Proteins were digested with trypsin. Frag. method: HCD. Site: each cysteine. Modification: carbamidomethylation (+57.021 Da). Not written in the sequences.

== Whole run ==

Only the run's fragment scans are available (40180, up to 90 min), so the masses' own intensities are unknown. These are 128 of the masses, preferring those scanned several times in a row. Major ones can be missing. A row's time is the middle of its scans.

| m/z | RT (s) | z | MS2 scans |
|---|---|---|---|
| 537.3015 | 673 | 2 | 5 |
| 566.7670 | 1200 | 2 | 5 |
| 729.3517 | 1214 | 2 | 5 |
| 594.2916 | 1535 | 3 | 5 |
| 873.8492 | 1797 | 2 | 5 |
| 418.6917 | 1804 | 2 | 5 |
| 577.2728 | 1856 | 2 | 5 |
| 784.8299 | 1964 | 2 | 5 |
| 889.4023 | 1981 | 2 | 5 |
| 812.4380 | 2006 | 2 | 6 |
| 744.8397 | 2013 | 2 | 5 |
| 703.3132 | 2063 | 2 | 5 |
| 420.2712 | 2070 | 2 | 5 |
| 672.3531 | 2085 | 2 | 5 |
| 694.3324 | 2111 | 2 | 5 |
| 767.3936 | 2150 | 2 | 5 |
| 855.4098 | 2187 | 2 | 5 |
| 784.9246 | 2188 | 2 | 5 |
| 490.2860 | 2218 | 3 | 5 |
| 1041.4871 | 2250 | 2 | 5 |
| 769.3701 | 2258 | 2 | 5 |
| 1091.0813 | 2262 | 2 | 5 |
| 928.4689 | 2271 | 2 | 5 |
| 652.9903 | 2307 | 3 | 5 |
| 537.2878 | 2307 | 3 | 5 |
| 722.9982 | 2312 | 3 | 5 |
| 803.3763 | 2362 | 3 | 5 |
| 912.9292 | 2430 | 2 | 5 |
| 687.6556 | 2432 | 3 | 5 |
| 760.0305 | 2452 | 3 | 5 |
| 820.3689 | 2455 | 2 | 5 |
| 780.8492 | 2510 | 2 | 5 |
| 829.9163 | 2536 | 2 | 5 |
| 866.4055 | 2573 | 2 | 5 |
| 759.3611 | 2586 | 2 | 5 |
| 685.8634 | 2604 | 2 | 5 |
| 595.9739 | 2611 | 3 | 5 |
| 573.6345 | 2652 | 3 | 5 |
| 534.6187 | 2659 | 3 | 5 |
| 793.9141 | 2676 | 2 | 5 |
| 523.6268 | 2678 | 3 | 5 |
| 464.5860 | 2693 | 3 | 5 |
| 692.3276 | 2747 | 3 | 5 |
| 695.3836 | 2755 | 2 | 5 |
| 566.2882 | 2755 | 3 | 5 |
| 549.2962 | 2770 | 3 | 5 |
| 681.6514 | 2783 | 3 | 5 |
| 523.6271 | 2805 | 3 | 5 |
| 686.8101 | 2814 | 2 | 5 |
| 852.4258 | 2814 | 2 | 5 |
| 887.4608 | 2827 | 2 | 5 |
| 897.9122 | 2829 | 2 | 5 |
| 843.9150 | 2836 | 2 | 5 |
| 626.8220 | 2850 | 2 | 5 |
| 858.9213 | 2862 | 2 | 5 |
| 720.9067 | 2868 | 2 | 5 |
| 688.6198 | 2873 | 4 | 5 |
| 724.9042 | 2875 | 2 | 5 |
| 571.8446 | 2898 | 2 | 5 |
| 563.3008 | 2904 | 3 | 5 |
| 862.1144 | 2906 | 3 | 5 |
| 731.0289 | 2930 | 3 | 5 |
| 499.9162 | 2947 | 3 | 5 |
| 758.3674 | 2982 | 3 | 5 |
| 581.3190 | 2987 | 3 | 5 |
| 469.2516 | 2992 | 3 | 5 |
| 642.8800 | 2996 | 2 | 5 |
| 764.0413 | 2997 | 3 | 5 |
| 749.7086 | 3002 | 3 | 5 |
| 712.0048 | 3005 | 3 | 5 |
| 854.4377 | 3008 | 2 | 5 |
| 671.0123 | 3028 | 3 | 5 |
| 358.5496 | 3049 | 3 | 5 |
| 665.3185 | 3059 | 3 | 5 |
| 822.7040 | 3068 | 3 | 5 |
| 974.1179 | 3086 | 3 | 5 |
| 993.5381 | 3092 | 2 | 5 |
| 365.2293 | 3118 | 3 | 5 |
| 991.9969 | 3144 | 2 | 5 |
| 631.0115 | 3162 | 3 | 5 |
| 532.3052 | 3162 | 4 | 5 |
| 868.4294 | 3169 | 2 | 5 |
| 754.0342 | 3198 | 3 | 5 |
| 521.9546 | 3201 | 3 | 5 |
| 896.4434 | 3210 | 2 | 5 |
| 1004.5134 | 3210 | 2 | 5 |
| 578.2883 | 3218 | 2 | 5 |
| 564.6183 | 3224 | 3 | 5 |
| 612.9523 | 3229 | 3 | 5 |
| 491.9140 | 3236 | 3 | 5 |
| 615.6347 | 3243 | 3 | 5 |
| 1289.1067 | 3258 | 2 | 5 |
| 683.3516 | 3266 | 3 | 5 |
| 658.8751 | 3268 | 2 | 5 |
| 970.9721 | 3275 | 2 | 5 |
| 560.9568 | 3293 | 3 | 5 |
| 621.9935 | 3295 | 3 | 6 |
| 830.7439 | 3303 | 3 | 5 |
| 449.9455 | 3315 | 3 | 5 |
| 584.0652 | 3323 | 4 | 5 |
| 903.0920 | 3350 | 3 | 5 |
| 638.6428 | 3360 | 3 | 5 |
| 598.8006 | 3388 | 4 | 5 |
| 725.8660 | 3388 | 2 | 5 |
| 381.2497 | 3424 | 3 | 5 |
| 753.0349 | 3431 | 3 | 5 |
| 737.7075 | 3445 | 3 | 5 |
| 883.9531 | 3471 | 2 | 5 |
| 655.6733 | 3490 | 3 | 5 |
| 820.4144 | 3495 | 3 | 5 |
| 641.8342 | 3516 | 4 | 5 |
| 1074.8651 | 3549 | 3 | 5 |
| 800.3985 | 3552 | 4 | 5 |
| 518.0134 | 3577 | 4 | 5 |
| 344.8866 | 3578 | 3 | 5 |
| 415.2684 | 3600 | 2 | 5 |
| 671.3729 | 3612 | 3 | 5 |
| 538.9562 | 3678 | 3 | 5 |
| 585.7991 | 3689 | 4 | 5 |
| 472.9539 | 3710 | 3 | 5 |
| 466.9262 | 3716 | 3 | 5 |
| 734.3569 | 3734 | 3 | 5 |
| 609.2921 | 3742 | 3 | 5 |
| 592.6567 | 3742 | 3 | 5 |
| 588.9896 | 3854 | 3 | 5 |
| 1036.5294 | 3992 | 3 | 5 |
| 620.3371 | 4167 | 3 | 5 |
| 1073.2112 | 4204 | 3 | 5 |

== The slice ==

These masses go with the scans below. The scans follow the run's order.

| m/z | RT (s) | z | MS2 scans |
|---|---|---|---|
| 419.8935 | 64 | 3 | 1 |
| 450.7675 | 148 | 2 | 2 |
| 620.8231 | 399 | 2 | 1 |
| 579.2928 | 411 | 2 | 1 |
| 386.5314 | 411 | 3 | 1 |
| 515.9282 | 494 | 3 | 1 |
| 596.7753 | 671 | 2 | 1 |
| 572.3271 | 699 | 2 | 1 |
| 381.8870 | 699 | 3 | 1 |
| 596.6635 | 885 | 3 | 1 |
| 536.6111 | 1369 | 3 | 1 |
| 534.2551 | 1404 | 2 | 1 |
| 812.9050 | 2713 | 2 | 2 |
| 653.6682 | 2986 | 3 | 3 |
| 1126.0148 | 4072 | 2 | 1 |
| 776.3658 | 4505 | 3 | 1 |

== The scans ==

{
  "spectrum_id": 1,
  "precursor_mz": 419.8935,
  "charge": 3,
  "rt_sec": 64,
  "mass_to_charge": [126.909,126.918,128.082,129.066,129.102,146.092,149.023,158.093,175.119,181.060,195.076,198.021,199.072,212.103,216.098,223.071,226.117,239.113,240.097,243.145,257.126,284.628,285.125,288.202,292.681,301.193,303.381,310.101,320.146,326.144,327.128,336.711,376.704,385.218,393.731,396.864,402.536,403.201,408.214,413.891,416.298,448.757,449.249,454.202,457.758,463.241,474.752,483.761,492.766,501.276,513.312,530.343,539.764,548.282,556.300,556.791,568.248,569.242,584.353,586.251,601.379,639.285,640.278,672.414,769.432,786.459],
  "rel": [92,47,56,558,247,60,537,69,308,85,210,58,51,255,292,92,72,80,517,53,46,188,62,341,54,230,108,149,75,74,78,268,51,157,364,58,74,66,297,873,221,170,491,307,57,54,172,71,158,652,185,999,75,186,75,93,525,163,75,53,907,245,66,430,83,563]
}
First choice: QQSQNAANKLR
Confidence in the match: 0.99
Explained peaks: 158.093 y1-NH3, 175.119 y1, 216.098 internal-QS, 239.113 b2-H2O, 240.097 b2-NH3, 243.145 internal-NK, 257.126 b2, 288.202 y2, 292.681 y5-NH3^2+, 301.193 y5^2+, 326.144 b3-H2O, 327.128 b3-NH3, 336.711 y6^2+, 385.218 y7-NH3^2+, 393.731 y7^2+, 413.891 precursor-H2O^3+, 416.298 y3, 449.249 y8-NH3^2+, 454.202 b4-H2O, 457.758 y8^2+, 492.766 y9-NH3^2+, 501.276 y9^2+, 513.312 y4-NH3, 530.343 y4, 556.300 y10-H2O^2+, 556.791 y10-NH3^2+, 568.248 b5-H2O, 569.242 b5-NH3, 584.353 y5-NH3, 586.251 b5, 601.379 y5, 639.285 b6-H2O, 640.278 b6-NH3, 672.414 y6, 769.432 y7-NH3, 786.459 y7

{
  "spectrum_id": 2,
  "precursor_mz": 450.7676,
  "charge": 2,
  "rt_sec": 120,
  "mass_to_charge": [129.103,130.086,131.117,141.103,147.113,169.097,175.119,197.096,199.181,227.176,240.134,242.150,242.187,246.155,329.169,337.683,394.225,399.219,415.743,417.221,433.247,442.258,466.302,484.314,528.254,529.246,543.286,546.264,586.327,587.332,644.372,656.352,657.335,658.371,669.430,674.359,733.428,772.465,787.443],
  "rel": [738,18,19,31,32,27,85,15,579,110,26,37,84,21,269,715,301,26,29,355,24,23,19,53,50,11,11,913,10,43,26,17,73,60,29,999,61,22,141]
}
First choice: LLKEGNAR
Confidence in the match: 0.99
Explained peaks: 175.119 y1, 199.181 a2, 227.176 b2, 242.187 internal-LK, 246.155 y2, 329.169 y6-NH3^2+, 337.683 y6^2+, 394.225 y7^2+, 417.221 y4, 442.258 precursor-NH3^2+, 466.302 b4-H2O, 484.314 b4, 528.254 y5-H2O, 546.264 y5, 656.352 y6-H2O, 657.335 y6-NH3, 674.359 y6, 787.443 y7

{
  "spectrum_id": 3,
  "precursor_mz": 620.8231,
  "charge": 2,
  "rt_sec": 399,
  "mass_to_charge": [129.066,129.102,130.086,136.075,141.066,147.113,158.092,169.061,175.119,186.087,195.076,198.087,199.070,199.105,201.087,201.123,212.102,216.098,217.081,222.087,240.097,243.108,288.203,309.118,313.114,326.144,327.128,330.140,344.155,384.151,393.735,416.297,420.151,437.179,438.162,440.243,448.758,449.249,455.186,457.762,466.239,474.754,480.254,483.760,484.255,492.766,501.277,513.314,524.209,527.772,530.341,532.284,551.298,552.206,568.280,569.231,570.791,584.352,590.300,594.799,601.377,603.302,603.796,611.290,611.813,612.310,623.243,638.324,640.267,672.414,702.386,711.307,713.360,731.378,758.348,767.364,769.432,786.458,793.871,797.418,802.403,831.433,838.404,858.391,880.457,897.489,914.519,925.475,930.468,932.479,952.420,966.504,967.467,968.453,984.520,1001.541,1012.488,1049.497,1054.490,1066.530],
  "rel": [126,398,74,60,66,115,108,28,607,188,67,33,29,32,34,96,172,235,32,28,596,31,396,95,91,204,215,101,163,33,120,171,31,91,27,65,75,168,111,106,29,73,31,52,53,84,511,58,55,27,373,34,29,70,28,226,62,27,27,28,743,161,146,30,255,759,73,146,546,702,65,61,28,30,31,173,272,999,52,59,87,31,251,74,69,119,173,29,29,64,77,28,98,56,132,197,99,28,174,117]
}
Against scan 1, the neutral mass is about 17.03 Da lighter. The peaks in common include scan 1's y3, y4, y5, y6, y7, y7^2+, y8^2+ and y9^2+. Shifted by that mass: that scan's b2 to 240.097, b5 to 569.231.
First choice: (-17.03)-QQSQNAANKLR
Confidence in the match: 0.99
Explained peaks: 158.092 y1-NH3, 175.119 y1, 186.087 internal-NA, 198.087 internal-QS-H2O, 212.102 a2, 216.098 internal-QS, 222.087 b2-H2O, 240.097 b2, 243.108 internal-QN, 288.203 y2, 309.118 b3-H2O, 326.144 internal-QSQ-H2O, 327.128 b3, 330.140 internal-SQN, 344.155 internal-QSQ, 393.735 y7^2+, 416.297 y3, 437.179 b4-H2O, 438.162 b4-NH3, 449.249 y8-NH3^2+, 455.186 b4, 457.762 y8^2+, 492.766 y9-NH3^2+, 501.277 y9^2+, 513.314 y4-NH3, 530.341 y4, 552.206 b5-NH3, 569.231 b5, 584.352 y5-NH3, 601.377 y5, 611.813 precursor-H2O^2+, 612.310 precursor-NH3^2+, 623.243 b6-NH3, 640.267 b6, 672.414 y6, 711.307 b7, 769.432 y7-NH3, 786.458 y7, 897.489 y8-NH3, 914.519 y8, 984.520 y9-NH3, 1001.541 y9, 1049.497 b10-NH3, 1066.530 b10

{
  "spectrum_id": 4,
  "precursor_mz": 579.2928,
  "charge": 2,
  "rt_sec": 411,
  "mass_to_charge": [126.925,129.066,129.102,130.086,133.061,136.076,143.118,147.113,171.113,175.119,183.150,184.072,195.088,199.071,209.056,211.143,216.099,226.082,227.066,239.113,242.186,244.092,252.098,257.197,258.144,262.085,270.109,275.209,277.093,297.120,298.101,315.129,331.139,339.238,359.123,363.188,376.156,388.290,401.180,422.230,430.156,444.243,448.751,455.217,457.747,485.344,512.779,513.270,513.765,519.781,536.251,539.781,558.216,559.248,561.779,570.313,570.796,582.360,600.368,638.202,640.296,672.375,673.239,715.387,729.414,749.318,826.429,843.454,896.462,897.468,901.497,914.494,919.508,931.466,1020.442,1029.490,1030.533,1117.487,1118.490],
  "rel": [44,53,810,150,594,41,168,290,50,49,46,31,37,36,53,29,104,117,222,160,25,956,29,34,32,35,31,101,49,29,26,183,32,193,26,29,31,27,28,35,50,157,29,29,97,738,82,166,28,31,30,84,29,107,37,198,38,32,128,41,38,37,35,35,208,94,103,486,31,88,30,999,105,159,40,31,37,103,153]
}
First choice: DQANEDPLKK
Confidence in the match: 0.99
Explained peaks: 129.102 y1-H2O, 130.086 y1-NH3, 147.113 y1, 183.150 internal-PL-CO, 211.143 internal-PL, 216.099 a2, 226.082 b2-H2O, 227.066 b2-NH3, 242.186 internal-LK, 244.092 b2, 257.197 y2-H2O, 275.209 y2, 297.120 b3-H2O, 298.101 b3-NH3, 315.129 b3, 339.238 internal-PLK, 388.290 y3, 422.230 y7^2+, 430.156 internal-ANED, 448.751 y8-H2O^2+, 457.747 y8^2+, 485.344 y4, 512.779 y9-H2O^2+, 513.270 y9-NH3^2+, 558.216 b5, 582.360 y5-H2O, 600.368 y5, 673.239 b6, 729.414 y6, 826.429 y7-NH3, 843.454 y7, 897.468 y8-NH3, 914.494 y8

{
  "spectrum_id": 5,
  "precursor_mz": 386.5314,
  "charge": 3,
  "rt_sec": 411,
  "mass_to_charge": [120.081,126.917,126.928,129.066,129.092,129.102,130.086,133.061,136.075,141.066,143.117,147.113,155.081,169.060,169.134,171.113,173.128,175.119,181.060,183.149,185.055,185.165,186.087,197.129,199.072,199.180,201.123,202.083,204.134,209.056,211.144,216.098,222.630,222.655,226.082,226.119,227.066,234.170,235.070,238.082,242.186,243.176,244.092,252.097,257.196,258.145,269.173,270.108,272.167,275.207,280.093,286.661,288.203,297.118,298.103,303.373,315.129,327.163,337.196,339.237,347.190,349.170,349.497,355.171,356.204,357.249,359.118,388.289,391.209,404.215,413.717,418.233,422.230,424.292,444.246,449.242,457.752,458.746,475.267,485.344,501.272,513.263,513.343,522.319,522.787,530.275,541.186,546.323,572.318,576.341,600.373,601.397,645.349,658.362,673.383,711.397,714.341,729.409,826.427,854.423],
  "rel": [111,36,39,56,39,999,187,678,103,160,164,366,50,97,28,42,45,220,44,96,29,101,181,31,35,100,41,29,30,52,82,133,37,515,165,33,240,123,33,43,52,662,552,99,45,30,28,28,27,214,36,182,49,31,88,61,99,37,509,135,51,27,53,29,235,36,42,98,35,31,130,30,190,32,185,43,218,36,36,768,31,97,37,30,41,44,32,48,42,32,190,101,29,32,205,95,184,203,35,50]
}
The same neutral mass as scan 4, at another charge and at about the same time. Shared peaks include that scan's y1, y2, y3, y4, y5, y6, y7^2+ and y8^2+.
First choice: DQANEDPLKK
Confidence in the match: 0.99
Explained peaks: 129.102 y1-H2O, 130.086 y1-NH3, 147.113 y1, 183.149 internal-PL-CO, 186.087 internal-AN, 211.144 internal-PL, 216.098 a2, 226.082 b2-H2O, 227.066 b2-NH3, 242.186 internal-LK, 243.176 y4^2+, 244.092 b2, 257.196 y2-H2O, 275.207 y2, 297.118 b3-H2O, 298.103 b3-NH3, 315.129 b3, 339.237 internal-PLK, 356.204 y6-H2O^2+, 359.118 internal-NED, 388.289 y3, 413.717 y7-NH3^2+, 422.230 y7^2+, 457.752 y8^2+, 485.344 y4, 513.263 y9-NH3^2+, 541.186 b5-NH3, 600.373 y5, 711.397 y6-H2O, 729.409 y6, 826.427 y7-NH3

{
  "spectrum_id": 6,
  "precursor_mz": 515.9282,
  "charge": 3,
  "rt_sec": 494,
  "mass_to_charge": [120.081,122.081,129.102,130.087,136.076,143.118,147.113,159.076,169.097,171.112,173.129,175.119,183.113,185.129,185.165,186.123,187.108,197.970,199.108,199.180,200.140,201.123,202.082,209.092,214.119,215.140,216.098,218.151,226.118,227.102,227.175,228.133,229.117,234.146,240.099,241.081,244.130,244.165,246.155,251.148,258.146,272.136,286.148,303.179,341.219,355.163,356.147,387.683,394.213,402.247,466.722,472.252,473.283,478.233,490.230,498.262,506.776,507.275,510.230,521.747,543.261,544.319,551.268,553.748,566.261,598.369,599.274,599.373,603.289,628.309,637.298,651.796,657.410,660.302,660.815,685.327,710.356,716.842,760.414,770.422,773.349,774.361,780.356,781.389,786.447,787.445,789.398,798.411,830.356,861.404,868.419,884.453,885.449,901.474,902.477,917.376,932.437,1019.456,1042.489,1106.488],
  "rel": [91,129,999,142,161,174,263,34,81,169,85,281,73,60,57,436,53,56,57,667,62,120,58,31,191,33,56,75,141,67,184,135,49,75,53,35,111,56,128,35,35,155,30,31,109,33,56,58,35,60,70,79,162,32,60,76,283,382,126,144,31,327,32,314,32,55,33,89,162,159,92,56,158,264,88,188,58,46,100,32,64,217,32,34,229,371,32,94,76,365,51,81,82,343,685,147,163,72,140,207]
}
First choice: IINVSSSAHAM(+15.99)GSQK
Confidence in the match: 0.99
Explained peaks: 129.102 y1-H2O, 130.087 y1-NH3, 147.113 y1, 199.180 a2, 227.175 b2, 258.146 y2-NH3, 341.219 b3, 387.683 y7^2+, 466.722 y9^2+, 478.233 y14^3+, 510.230 y10^2+, 521.747 y11-CH4SO^2+, 553.748 y11^2+, 566.261 y5, 603.289 y12^2+, 628.309 y13-CH4SO^2+, 637.298 y6, 651.796 y13-NH3^2+, 660.302 y13^2+, 710.356 y7-CH4SO, 716.842 y14^2+, 774.361 y7, 932.437 y9, 1019.456 y10, 1042.489 y11-CH4SO, 1106.488 y11

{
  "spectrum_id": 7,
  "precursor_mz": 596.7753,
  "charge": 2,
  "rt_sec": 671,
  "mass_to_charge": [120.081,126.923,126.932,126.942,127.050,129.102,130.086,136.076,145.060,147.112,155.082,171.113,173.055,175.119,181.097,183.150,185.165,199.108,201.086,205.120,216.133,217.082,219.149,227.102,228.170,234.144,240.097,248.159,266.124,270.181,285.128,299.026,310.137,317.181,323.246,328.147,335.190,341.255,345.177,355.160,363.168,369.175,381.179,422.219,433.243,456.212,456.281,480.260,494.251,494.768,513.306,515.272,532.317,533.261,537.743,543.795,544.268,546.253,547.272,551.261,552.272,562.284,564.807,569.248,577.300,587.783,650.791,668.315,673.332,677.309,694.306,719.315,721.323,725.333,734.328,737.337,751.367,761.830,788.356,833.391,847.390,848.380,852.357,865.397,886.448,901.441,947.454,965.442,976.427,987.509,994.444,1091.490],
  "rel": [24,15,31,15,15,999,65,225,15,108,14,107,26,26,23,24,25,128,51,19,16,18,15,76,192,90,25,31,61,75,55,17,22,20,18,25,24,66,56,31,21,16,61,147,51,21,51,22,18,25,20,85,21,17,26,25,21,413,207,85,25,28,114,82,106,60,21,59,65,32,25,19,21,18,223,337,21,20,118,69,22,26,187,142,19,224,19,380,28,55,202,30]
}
First choice: TPEQWESSTK
Confidence in the match: 0.99
Explained peaks: 129.102 y1-H2O, 130.086 y1-NH3, 147.112 y1, 171.113 a2, 181.097 b2-H2O, 199.108 b2, 248.159 y2, 310.137 b3-H2O, 317.181 y3-H2O, 328.147 b3, 335.190 y3, 355.160 internal-PEQ, 369.175 y6^2+, 422.219 y4, 456.212 b4, 533.261 y5-H2O, 537.743 y9-NH3^2+, 546.253 y9^2+, 551.261 y5, 737.337 y6, 847.390 y7-H2O, 848.380 y7-NH3, 865.397 y7, 976.427 y8-H2O, 994.444 y8, 1091.490 y9

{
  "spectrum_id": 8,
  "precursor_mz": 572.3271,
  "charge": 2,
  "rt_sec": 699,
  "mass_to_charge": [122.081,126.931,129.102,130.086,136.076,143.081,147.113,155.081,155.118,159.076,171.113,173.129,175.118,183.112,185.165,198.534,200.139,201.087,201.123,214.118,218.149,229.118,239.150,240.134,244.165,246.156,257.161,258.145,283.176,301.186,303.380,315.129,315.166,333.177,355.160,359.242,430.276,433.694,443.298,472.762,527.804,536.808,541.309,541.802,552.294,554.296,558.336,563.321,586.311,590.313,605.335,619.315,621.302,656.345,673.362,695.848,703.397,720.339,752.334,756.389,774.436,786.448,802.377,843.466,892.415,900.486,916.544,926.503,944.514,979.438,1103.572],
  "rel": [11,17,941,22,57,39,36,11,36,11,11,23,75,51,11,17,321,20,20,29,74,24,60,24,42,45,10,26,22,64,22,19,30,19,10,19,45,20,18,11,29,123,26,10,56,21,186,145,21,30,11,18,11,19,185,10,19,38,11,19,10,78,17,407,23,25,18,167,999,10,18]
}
First choice: AKTGLDQAIAR
Confidence in the match: 0.99
Explained peaks: 159.076 internal-TG, 171.113 internal-GL, 175.118 y1, 183.112 b2-NH3, 200.139 b2, 201.123 internal-LD-CO, 229.118 internal-LD, 246.156 y2, 283.176 b3-H2O, 301.186 b3, 315.129 internal-DQA, 359.242 y3, 430.276 y4, 472.762 y9^2+, 527.804 y10-H2O^2+, 536.808 y10^2+, 541.309 y5-NH3, 558.336 y5, 563.321 precursor-H2O^2+, 673.362 y6, 786.448 y7, 843.466 y8, 926.503 y9-H2O, 944.514 y9

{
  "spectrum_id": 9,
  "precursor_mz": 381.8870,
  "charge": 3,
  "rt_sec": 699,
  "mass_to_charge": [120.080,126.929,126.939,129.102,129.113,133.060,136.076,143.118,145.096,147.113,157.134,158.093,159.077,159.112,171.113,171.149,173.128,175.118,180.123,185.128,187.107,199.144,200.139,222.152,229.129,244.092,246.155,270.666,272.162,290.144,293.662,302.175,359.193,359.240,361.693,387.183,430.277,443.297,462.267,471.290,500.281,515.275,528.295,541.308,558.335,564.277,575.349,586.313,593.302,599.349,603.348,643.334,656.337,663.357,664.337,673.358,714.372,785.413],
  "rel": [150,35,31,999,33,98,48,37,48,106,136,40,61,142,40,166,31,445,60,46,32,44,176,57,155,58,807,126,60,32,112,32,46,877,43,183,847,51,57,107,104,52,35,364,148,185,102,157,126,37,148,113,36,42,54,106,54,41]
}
The same neutral mass as scan 8, at another charge and at about the same time. Shared peaks include that scan's b2, y1, y2, y3, y4, y5 and y6.
First choice: AKTGLDQAIAR
Confidence in the match: 0.99
Explained peaks: 129.113 imm. R, 143.118 internal-GL-CO, 157.134 internal-AI-CO, 158.093 y1-NH3, 159.077 internal-TG, 171.113 internal-GL, 175.118 y1, 180.123 y3^2+, 185.128 internal-AI, 200.139 b2, 229.129 y2-NH3, 244.092 internal-DQ, 246.155 y2, 272.162 internal-TGL, 293.662 b6^2+, 359.240 y3, 387.183 internal-TGLD, 430.277 y4, 443.297 a5, 471.290 b5, 528.295 y10-NH3^2+, 541.308 y5-NH3, 558.335 y5, 586.313 b6, 656.337 y6-NH3, 673.358 y6, 714.372 b7, 785.413 b8

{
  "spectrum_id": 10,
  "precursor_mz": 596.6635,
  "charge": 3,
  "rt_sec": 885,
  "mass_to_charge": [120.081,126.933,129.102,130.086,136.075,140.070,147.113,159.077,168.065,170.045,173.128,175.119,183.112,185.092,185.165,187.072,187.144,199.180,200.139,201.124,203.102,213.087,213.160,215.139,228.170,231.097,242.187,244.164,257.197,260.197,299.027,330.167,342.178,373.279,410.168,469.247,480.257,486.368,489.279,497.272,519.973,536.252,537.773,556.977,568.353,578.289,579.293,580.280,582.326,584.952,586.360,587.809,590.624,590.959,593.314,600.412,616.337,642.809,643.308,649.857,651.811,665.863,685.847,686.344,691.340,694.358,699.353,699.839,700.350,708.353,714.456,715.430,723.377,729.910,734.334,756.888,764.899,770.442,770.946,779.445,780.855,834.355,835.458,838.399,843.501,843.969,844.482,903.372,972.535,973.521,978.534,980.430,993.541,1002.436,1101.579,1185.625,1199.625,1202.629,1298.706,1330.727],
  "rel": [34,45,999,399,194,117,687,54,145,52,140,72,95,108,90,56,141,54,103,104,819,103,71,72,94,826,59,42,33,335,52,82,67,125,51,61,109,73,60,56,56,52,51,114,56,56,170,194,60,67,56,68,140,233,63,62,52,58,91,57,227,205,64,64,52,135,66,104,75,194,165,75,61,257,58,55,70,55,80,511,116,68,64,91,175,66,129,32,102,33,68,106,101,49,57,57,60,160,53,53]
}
First choice: TEVKKTEEENNLLIK
Confidence in the match: 0.99
Explained peaks: 129.102 y1-H2O, 130.086 y1-NH3, 147.113 y1, 187.144 y3^2+, 203.102 a2, 213.087 b2-H2O, 228.170 internal-VK, 231.097 b2, 242.187 y2-H2O, 257.197 internal-KK, 260.197 y2, 330.167 b3, 342.178 internal-NNL, 373.279 y3, 486.368 y4, 537.773 b9^2+, 568.353 b5-H2O, 586.360 b5, 593.314 y10-NH3^2+, 600.412 y5, 642.809 b11-H2O^2+, 643.308 b11-NH3^2+, 651.811 b11^2+, 665.863 y11^2+, 699.353 b12-H2O^2+, 699.839 b12-NH3^2+, 708.353 b12^2+, 714.456 y6, 729.910 y12^2+, 764.899 b13^2+, 770.442 y13-H2O^2+, 770.946 y13-NH3^2+, 779.445 y13^2+, 835.458 y14-NH3^2+, 843.501 y7, 843.969 y14^2+, 972.535 y8, 1101.579 y9, 1202.629 y10, 1330.727 y11

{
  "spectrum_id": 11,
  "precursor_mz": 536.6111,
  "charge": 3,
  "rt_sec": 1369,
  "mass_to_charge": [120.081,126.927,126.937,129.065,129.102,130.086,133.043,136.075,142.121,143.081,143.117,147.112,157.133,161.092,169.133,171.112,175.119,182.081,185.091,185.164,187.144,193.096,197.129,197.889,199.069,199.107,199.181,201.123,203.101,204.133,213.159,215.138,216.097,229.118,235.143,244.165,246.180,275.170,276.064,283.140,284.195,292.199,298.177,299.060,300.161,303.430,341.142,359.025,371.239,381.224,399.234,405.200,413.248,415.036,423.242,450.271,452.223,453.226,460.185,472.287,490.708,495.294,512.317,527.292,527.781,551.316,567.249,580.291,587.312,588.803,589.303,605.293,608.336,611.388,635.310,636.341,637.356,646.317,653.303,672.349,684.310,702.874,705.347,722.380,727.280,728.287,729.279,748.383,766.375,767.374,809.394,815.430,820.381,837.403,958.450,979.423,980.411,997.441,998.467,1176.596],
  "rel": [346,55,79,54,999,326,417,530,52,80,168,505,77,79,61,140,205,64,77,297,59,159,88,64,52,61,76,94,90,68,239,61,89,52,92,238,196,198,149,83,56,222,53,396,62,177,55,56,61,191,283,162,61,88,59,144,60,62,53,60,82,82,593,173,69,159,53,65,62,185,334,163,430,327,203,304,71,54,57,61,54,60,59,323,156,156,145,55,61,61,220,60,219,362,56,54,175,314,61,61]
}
First choice: GNKVLVCDNGTGFVK
Confidence in the match: 0.99
Explained peaks: 120.081 imm. F, 129.102 y1-H2O, 130.086 y1-NH3, 133.043 imm. C(cam), 147.112 y1, 197.129 y3^2+, 216.097 internal-GTG, 246.180 y2, 283.140 b3-NH3, 371.239 a4, 381.224 b4-H2O, 399.234 b4, 450.271 y4, 490.708 y9-NH3^2+, 495.294 b5-NH3, 512.317 b5, 551.316 y5, 605.293 y11^2+, 608.336 y6, 611.388 b6, 646.317 y12-NH3^2+, 705.347 y7-NH3, 722.380 y7, 820.381 y8-NH3, 837.403 y8, 979.423 y9-H2O, 980.411 y9-NH3, 997.441 y9

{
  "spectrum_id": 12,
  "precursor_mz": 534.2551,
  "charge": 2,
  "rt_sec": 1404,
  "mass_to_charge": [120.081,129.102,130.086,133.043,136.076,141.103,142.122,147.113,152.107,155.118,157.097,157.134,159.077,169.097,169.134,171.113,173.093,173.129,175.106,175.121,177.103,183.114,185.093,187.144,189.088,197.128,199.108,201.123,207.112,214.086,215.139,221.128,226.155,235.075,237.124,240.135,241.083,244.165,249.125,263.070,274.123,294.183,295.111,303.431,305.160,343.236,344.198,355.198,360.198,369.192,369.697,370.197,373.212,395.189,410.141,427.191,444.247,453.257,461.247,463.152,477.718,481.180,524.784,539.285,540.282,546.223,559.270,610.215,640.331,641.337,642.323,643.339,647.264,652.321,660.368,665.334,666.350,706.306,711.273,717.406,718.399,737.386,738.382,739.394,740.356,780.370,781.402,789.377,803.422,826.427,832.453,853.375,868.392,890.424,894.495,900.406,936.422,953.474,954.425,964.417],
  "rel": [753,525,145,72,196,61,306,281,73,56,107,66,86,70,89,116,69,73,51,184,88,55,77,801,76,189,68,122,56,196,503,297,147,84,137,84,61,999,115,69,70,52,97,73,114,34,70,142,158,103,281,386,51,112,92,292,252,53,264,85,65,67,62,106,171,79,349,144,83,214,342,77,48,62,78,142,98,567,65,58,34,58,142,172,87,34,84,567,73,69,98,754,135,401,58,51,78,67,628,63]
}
First choice: ITFM(+15.99)DAEPK
Confidence in the match: 0.90
Explained peaks: 120.081 imm. F, 129.102 y1-H2O, 130.086 y1-NH3, 147.113 y1, 187.144 a2, 197.128 b2-H2O, 215.139 b2, 221.128 internal-TF-CO, 226.155 y2-H2O, 235.075 internal-M(+15.99)D-CO, 244.165 y2, 249.125 internal-TF, 263.070 internal-M(+15.99)D, 295.111 internal-FM(+15.99), 344.198 b3-H2O, 355.198 y3-H2O, 395.189 y7-CH4SO^2+, 410.141 internal-FM(+15.99)D, 427.191 y7^2+, 444.247 y4, 463.152 internal-M(+15.99)DAE, 477.718 y8^2+, 559.270 y5, 706.306 y6, 789.377 y7-CH4SO, 853.375 y7, 890.424 y8-CH4SO, 954.425 y8

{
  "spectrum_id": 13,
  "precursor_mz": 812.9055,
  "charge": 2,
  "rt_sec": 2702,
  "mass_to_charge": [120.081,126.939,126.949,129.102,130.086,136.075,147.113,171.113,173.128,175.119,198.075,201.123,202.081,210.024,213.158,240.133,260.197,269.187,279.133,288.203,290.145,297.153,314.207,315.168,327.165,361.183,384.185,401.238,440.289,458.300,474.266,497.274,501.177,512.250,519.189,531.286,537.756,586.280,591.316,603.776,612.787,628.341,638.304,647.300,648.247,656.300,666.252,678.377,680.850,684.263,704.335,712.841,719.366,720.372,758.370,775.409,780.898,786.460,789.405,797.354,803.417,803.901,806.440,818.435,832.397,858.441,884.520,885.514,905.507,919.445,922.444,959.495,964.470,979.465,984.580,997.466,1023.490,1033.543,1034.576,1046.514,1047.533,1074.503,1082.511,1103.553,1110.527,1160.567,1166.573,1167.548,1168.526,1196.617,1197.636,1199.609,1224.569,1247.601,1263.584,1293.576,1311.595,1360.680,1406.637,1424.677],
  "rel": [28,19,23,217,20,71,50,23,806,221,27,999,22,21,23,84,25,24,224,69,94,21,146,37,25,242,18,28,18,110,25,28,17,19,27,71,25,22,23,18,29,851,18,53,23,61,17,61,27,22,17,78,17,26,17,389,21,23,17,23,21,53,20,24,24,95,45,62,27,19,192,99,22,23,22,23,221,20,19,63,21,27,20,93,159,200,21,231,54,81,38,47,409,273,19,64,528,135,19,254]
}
First choice: TVLSGGSTM(+15.99)FPGIADR
Confidence in the match: 0.99
Explained peaks: 120.081 imm. F, 171.113 internal-GI, 173.128 a2, 175.119 y1, 201.123 b2, 202.081 internal-SGG, 213.158 internal-VL, 290.145 y2, 314.207 b3, 315.168 internal-LSGG, 361.183 y3, 401.238 b4, 474.266 y4, 497.274 b6-H2O, 512.250 y9^2+, 531.286 y5, 603.776 y12-H2O^2+, 612.787 y12^2+, 628.341 y6, 647.300 y13-H2O^2+, 656.300 y13^2+, 680.850 y14-CH4SO^2+, 704.335 y14-NH3^2+, 712.841 y14^2+, 775.409 y7, 780.898 precursor-CH4SO^2+, 803.901 precursor-H2O^2+, 858.441 y8-CH4SO, 922.444 y8, 959.495 y9-CH4SO, 997.466 b10, 1023.490 y9, 1103.553 y11-CH4SO, 1110.527 y10, 1160.567 y12-CH4SO, 1167.548 y11, 1224.569 y12, 1247.601 y13-CH4SO, 1293.576 y13-H2O, 1311.595 y13, 1360.680 y14-CH4SO, 1424.677 y14

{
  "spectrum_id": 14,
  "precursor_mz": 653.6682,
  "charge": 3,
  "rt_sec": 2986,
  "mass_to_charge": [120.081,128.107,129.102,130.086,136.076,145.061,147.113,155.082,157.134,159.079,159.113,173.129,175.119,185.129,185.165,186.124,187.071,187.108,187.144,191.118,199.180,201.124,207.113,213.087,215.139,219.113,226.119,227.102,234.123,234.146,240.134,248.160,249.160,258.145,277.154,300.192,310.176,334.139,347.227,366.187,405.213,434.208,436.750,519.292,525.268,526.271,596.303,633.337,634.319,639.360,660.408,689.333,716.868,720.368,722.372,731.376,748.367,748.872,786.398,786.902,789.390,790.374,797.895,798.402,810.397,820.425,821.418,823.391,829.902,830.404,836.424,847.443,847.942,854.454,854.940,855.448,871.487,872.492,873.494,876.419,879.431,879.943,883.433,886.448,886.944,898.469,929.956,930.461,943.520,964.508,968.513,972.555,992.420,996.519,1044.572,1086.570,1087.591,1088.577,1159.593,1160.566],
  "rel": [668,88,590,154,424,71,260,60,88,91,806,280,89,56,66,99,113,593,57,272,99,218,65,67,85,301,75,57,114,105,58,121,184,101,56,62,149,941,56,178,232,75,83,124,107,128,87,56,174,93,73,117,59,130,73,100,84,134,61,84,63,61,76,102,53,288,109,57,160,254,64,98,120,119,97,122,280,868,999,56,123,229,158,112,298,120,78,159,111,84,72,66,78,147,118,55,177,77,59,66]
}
First choice: SVLYDDSTINKVEM(+15.99)VTK with an M+1 precursor
Confidence in the match: 0.95
Explained peaks: 129.102 y1-H2O, 130.086 y1-NH3, 136.076 imm. Y, 147.113 y1, 159.113 a2, 187.108 b2, 248.160 y2, 300.192 b3, 347.227 y3, 633.337 y11^2+, 722.372 y6, 748.367 y13^2+, 748.872 y13^2+ M+1, 829.902 y14^2+, 830.404 y14^2+ M+1, 886.448 y15^2+, 886.944 y15^2+ M+1, 964.508 y8

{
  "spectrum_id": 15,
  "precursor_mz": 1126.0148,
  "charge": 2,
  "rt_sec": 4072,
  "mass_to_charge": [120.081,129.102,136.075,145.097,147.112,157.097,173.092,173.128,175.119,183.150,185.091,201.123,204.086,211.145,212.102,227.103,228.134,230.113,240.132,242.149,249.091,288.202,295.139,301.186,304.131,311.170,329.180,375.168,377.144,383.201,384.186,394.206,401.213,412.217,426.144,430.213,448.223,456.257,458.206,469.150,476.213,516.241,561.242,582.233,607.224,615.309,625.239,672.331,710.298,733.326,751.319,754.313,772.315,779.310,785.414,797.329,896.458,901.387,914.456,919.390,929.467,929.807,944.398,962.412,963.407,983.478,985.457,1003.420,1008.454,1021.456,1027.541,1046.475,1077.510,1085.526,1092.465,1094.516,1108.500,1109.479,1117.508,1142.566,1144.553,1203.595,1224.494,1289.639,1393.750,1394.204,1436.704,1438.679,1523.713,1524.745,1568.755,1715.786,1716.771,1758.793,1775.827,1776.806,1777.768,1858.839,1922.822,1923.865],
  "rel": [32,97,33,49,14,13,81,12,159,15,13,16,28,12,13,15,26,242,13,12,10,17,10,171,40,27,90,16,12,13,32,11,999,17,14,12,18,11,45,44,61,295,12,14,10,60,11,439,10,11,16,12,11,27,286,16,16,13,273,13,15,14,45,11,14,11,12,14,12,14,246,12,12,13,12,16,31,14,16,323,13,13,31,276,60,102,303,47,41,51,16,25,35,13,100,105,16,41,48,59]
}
First choice: no confident match

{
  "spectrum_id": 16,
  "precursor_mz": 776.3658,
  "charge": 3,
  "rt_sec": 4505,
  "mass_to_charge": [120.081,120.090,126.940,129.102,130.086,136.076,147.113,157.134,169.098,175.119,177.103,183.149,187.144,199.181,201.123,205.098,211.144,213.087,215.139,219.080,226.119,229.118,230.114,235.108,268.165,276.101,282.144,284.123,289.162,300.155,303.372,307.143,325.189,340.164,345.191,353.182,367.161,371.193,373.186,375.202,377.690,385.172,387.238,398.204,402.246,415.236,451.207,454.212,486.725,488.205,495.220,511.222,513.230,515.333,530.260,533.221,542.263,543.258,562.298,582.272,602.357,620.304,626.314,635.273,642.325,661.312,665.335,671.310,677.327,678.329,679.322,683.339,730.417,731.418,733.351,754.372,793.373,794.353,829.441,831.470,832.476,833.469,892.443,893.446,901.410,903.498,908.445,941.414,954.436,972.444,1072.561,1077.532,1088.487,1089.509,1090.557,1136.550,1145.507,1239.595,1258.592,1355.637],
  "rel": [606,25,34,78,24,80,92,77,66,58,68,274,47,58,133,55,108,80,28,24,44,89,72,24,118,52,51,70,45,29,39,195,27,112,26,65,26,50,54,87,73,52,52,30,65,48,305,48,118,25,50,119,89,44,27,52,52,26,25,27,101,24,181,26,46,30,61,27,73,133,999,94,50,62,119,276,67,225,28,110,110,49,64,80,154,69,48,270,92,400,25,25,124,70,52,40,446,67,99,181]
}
First choice: DPATQIGAM(+15.99)APLGFFDPAGFCK
Confidence in the match: 0.98
Explained peaks: 120.081 imm. F, 129.102 y1-H2O, 130.086 y1-NH3, 147.113 y1, 169.098 internal-PA, 177.103 internal-GF-CO, 183.149 internal-PL-CO, 205.098 internal-GF, 211.144 internal-PL, 213.087 b2, 219.080 internal-AM(+15.99), 226.119 internal-PAG, 230.114 internal-TQ, 268.165 internal-PLG, 276.101 internal-GAM(+15.99), 284.123 b3, 307.143 y2, 340.164 y6^2+, 367.161 b4-H2O, 373.186 internal-PAGF, 385.172 b4, 398.204 internal-PATQ, 415.236 internal-PLGF, 454.212 y3, 495.220 b5-H2O, 513.230 b5, 533.221 internal-PAGFC, 562.298 internal-PLGFF, 582.272 y5, 626.314 b6, 677.327 internal-PLGFFD, 678.329 y12^2+, 679.322 y6, 683.339 b7, 754.372 b8, 794.353 y7, 901.410 b9, 908.445 b10-CH4SO, 941.414 y8, 954.436 b10-H2O, 972.444 b10, 1088.487 y9, 1145.507 y10, 1239.595 b13, 1258.592 y11, 1355.637 y12

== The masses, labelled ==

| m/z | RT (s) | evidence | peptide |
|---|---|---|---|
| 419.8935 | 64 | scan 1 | QQSQNAANKLR |
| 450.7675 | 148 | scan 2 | LLKEGNAR |
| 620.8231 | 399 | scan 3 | (-17.03)-QQSQNAANKLR |
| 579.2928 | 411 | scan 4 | DQANEDPLKK |
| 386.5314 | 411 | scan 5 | DQANEDPLKK |
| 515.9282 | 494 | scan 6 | IINVSSSAHAM(+15.99)GSQK |
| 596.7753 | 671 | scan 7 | TPEQWESSTK |
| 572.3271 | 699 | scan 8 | AKTGLDQAIAR |
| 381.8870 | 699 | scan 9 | AKTGLDQAIAR |
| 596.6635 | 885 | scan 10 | TEVKKTEEENNLLIK |
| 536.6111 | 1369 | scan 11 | GNKVLVCDNGTGFVK |
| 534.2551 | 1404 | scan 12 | ITFM(+15.99)DAEPK |
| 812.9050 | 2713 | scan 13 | TVLSGGSTM(+15.99)FPGIADR |
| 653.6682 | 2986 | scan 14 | SVLYDDSTINKVEM(+15.99)VTK with an M+1 precursor |
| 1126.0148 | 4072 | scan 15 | unlabelled |
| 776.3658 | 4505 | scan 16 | DPATQIGAM(+15.99)APLGFFDPAGFCK |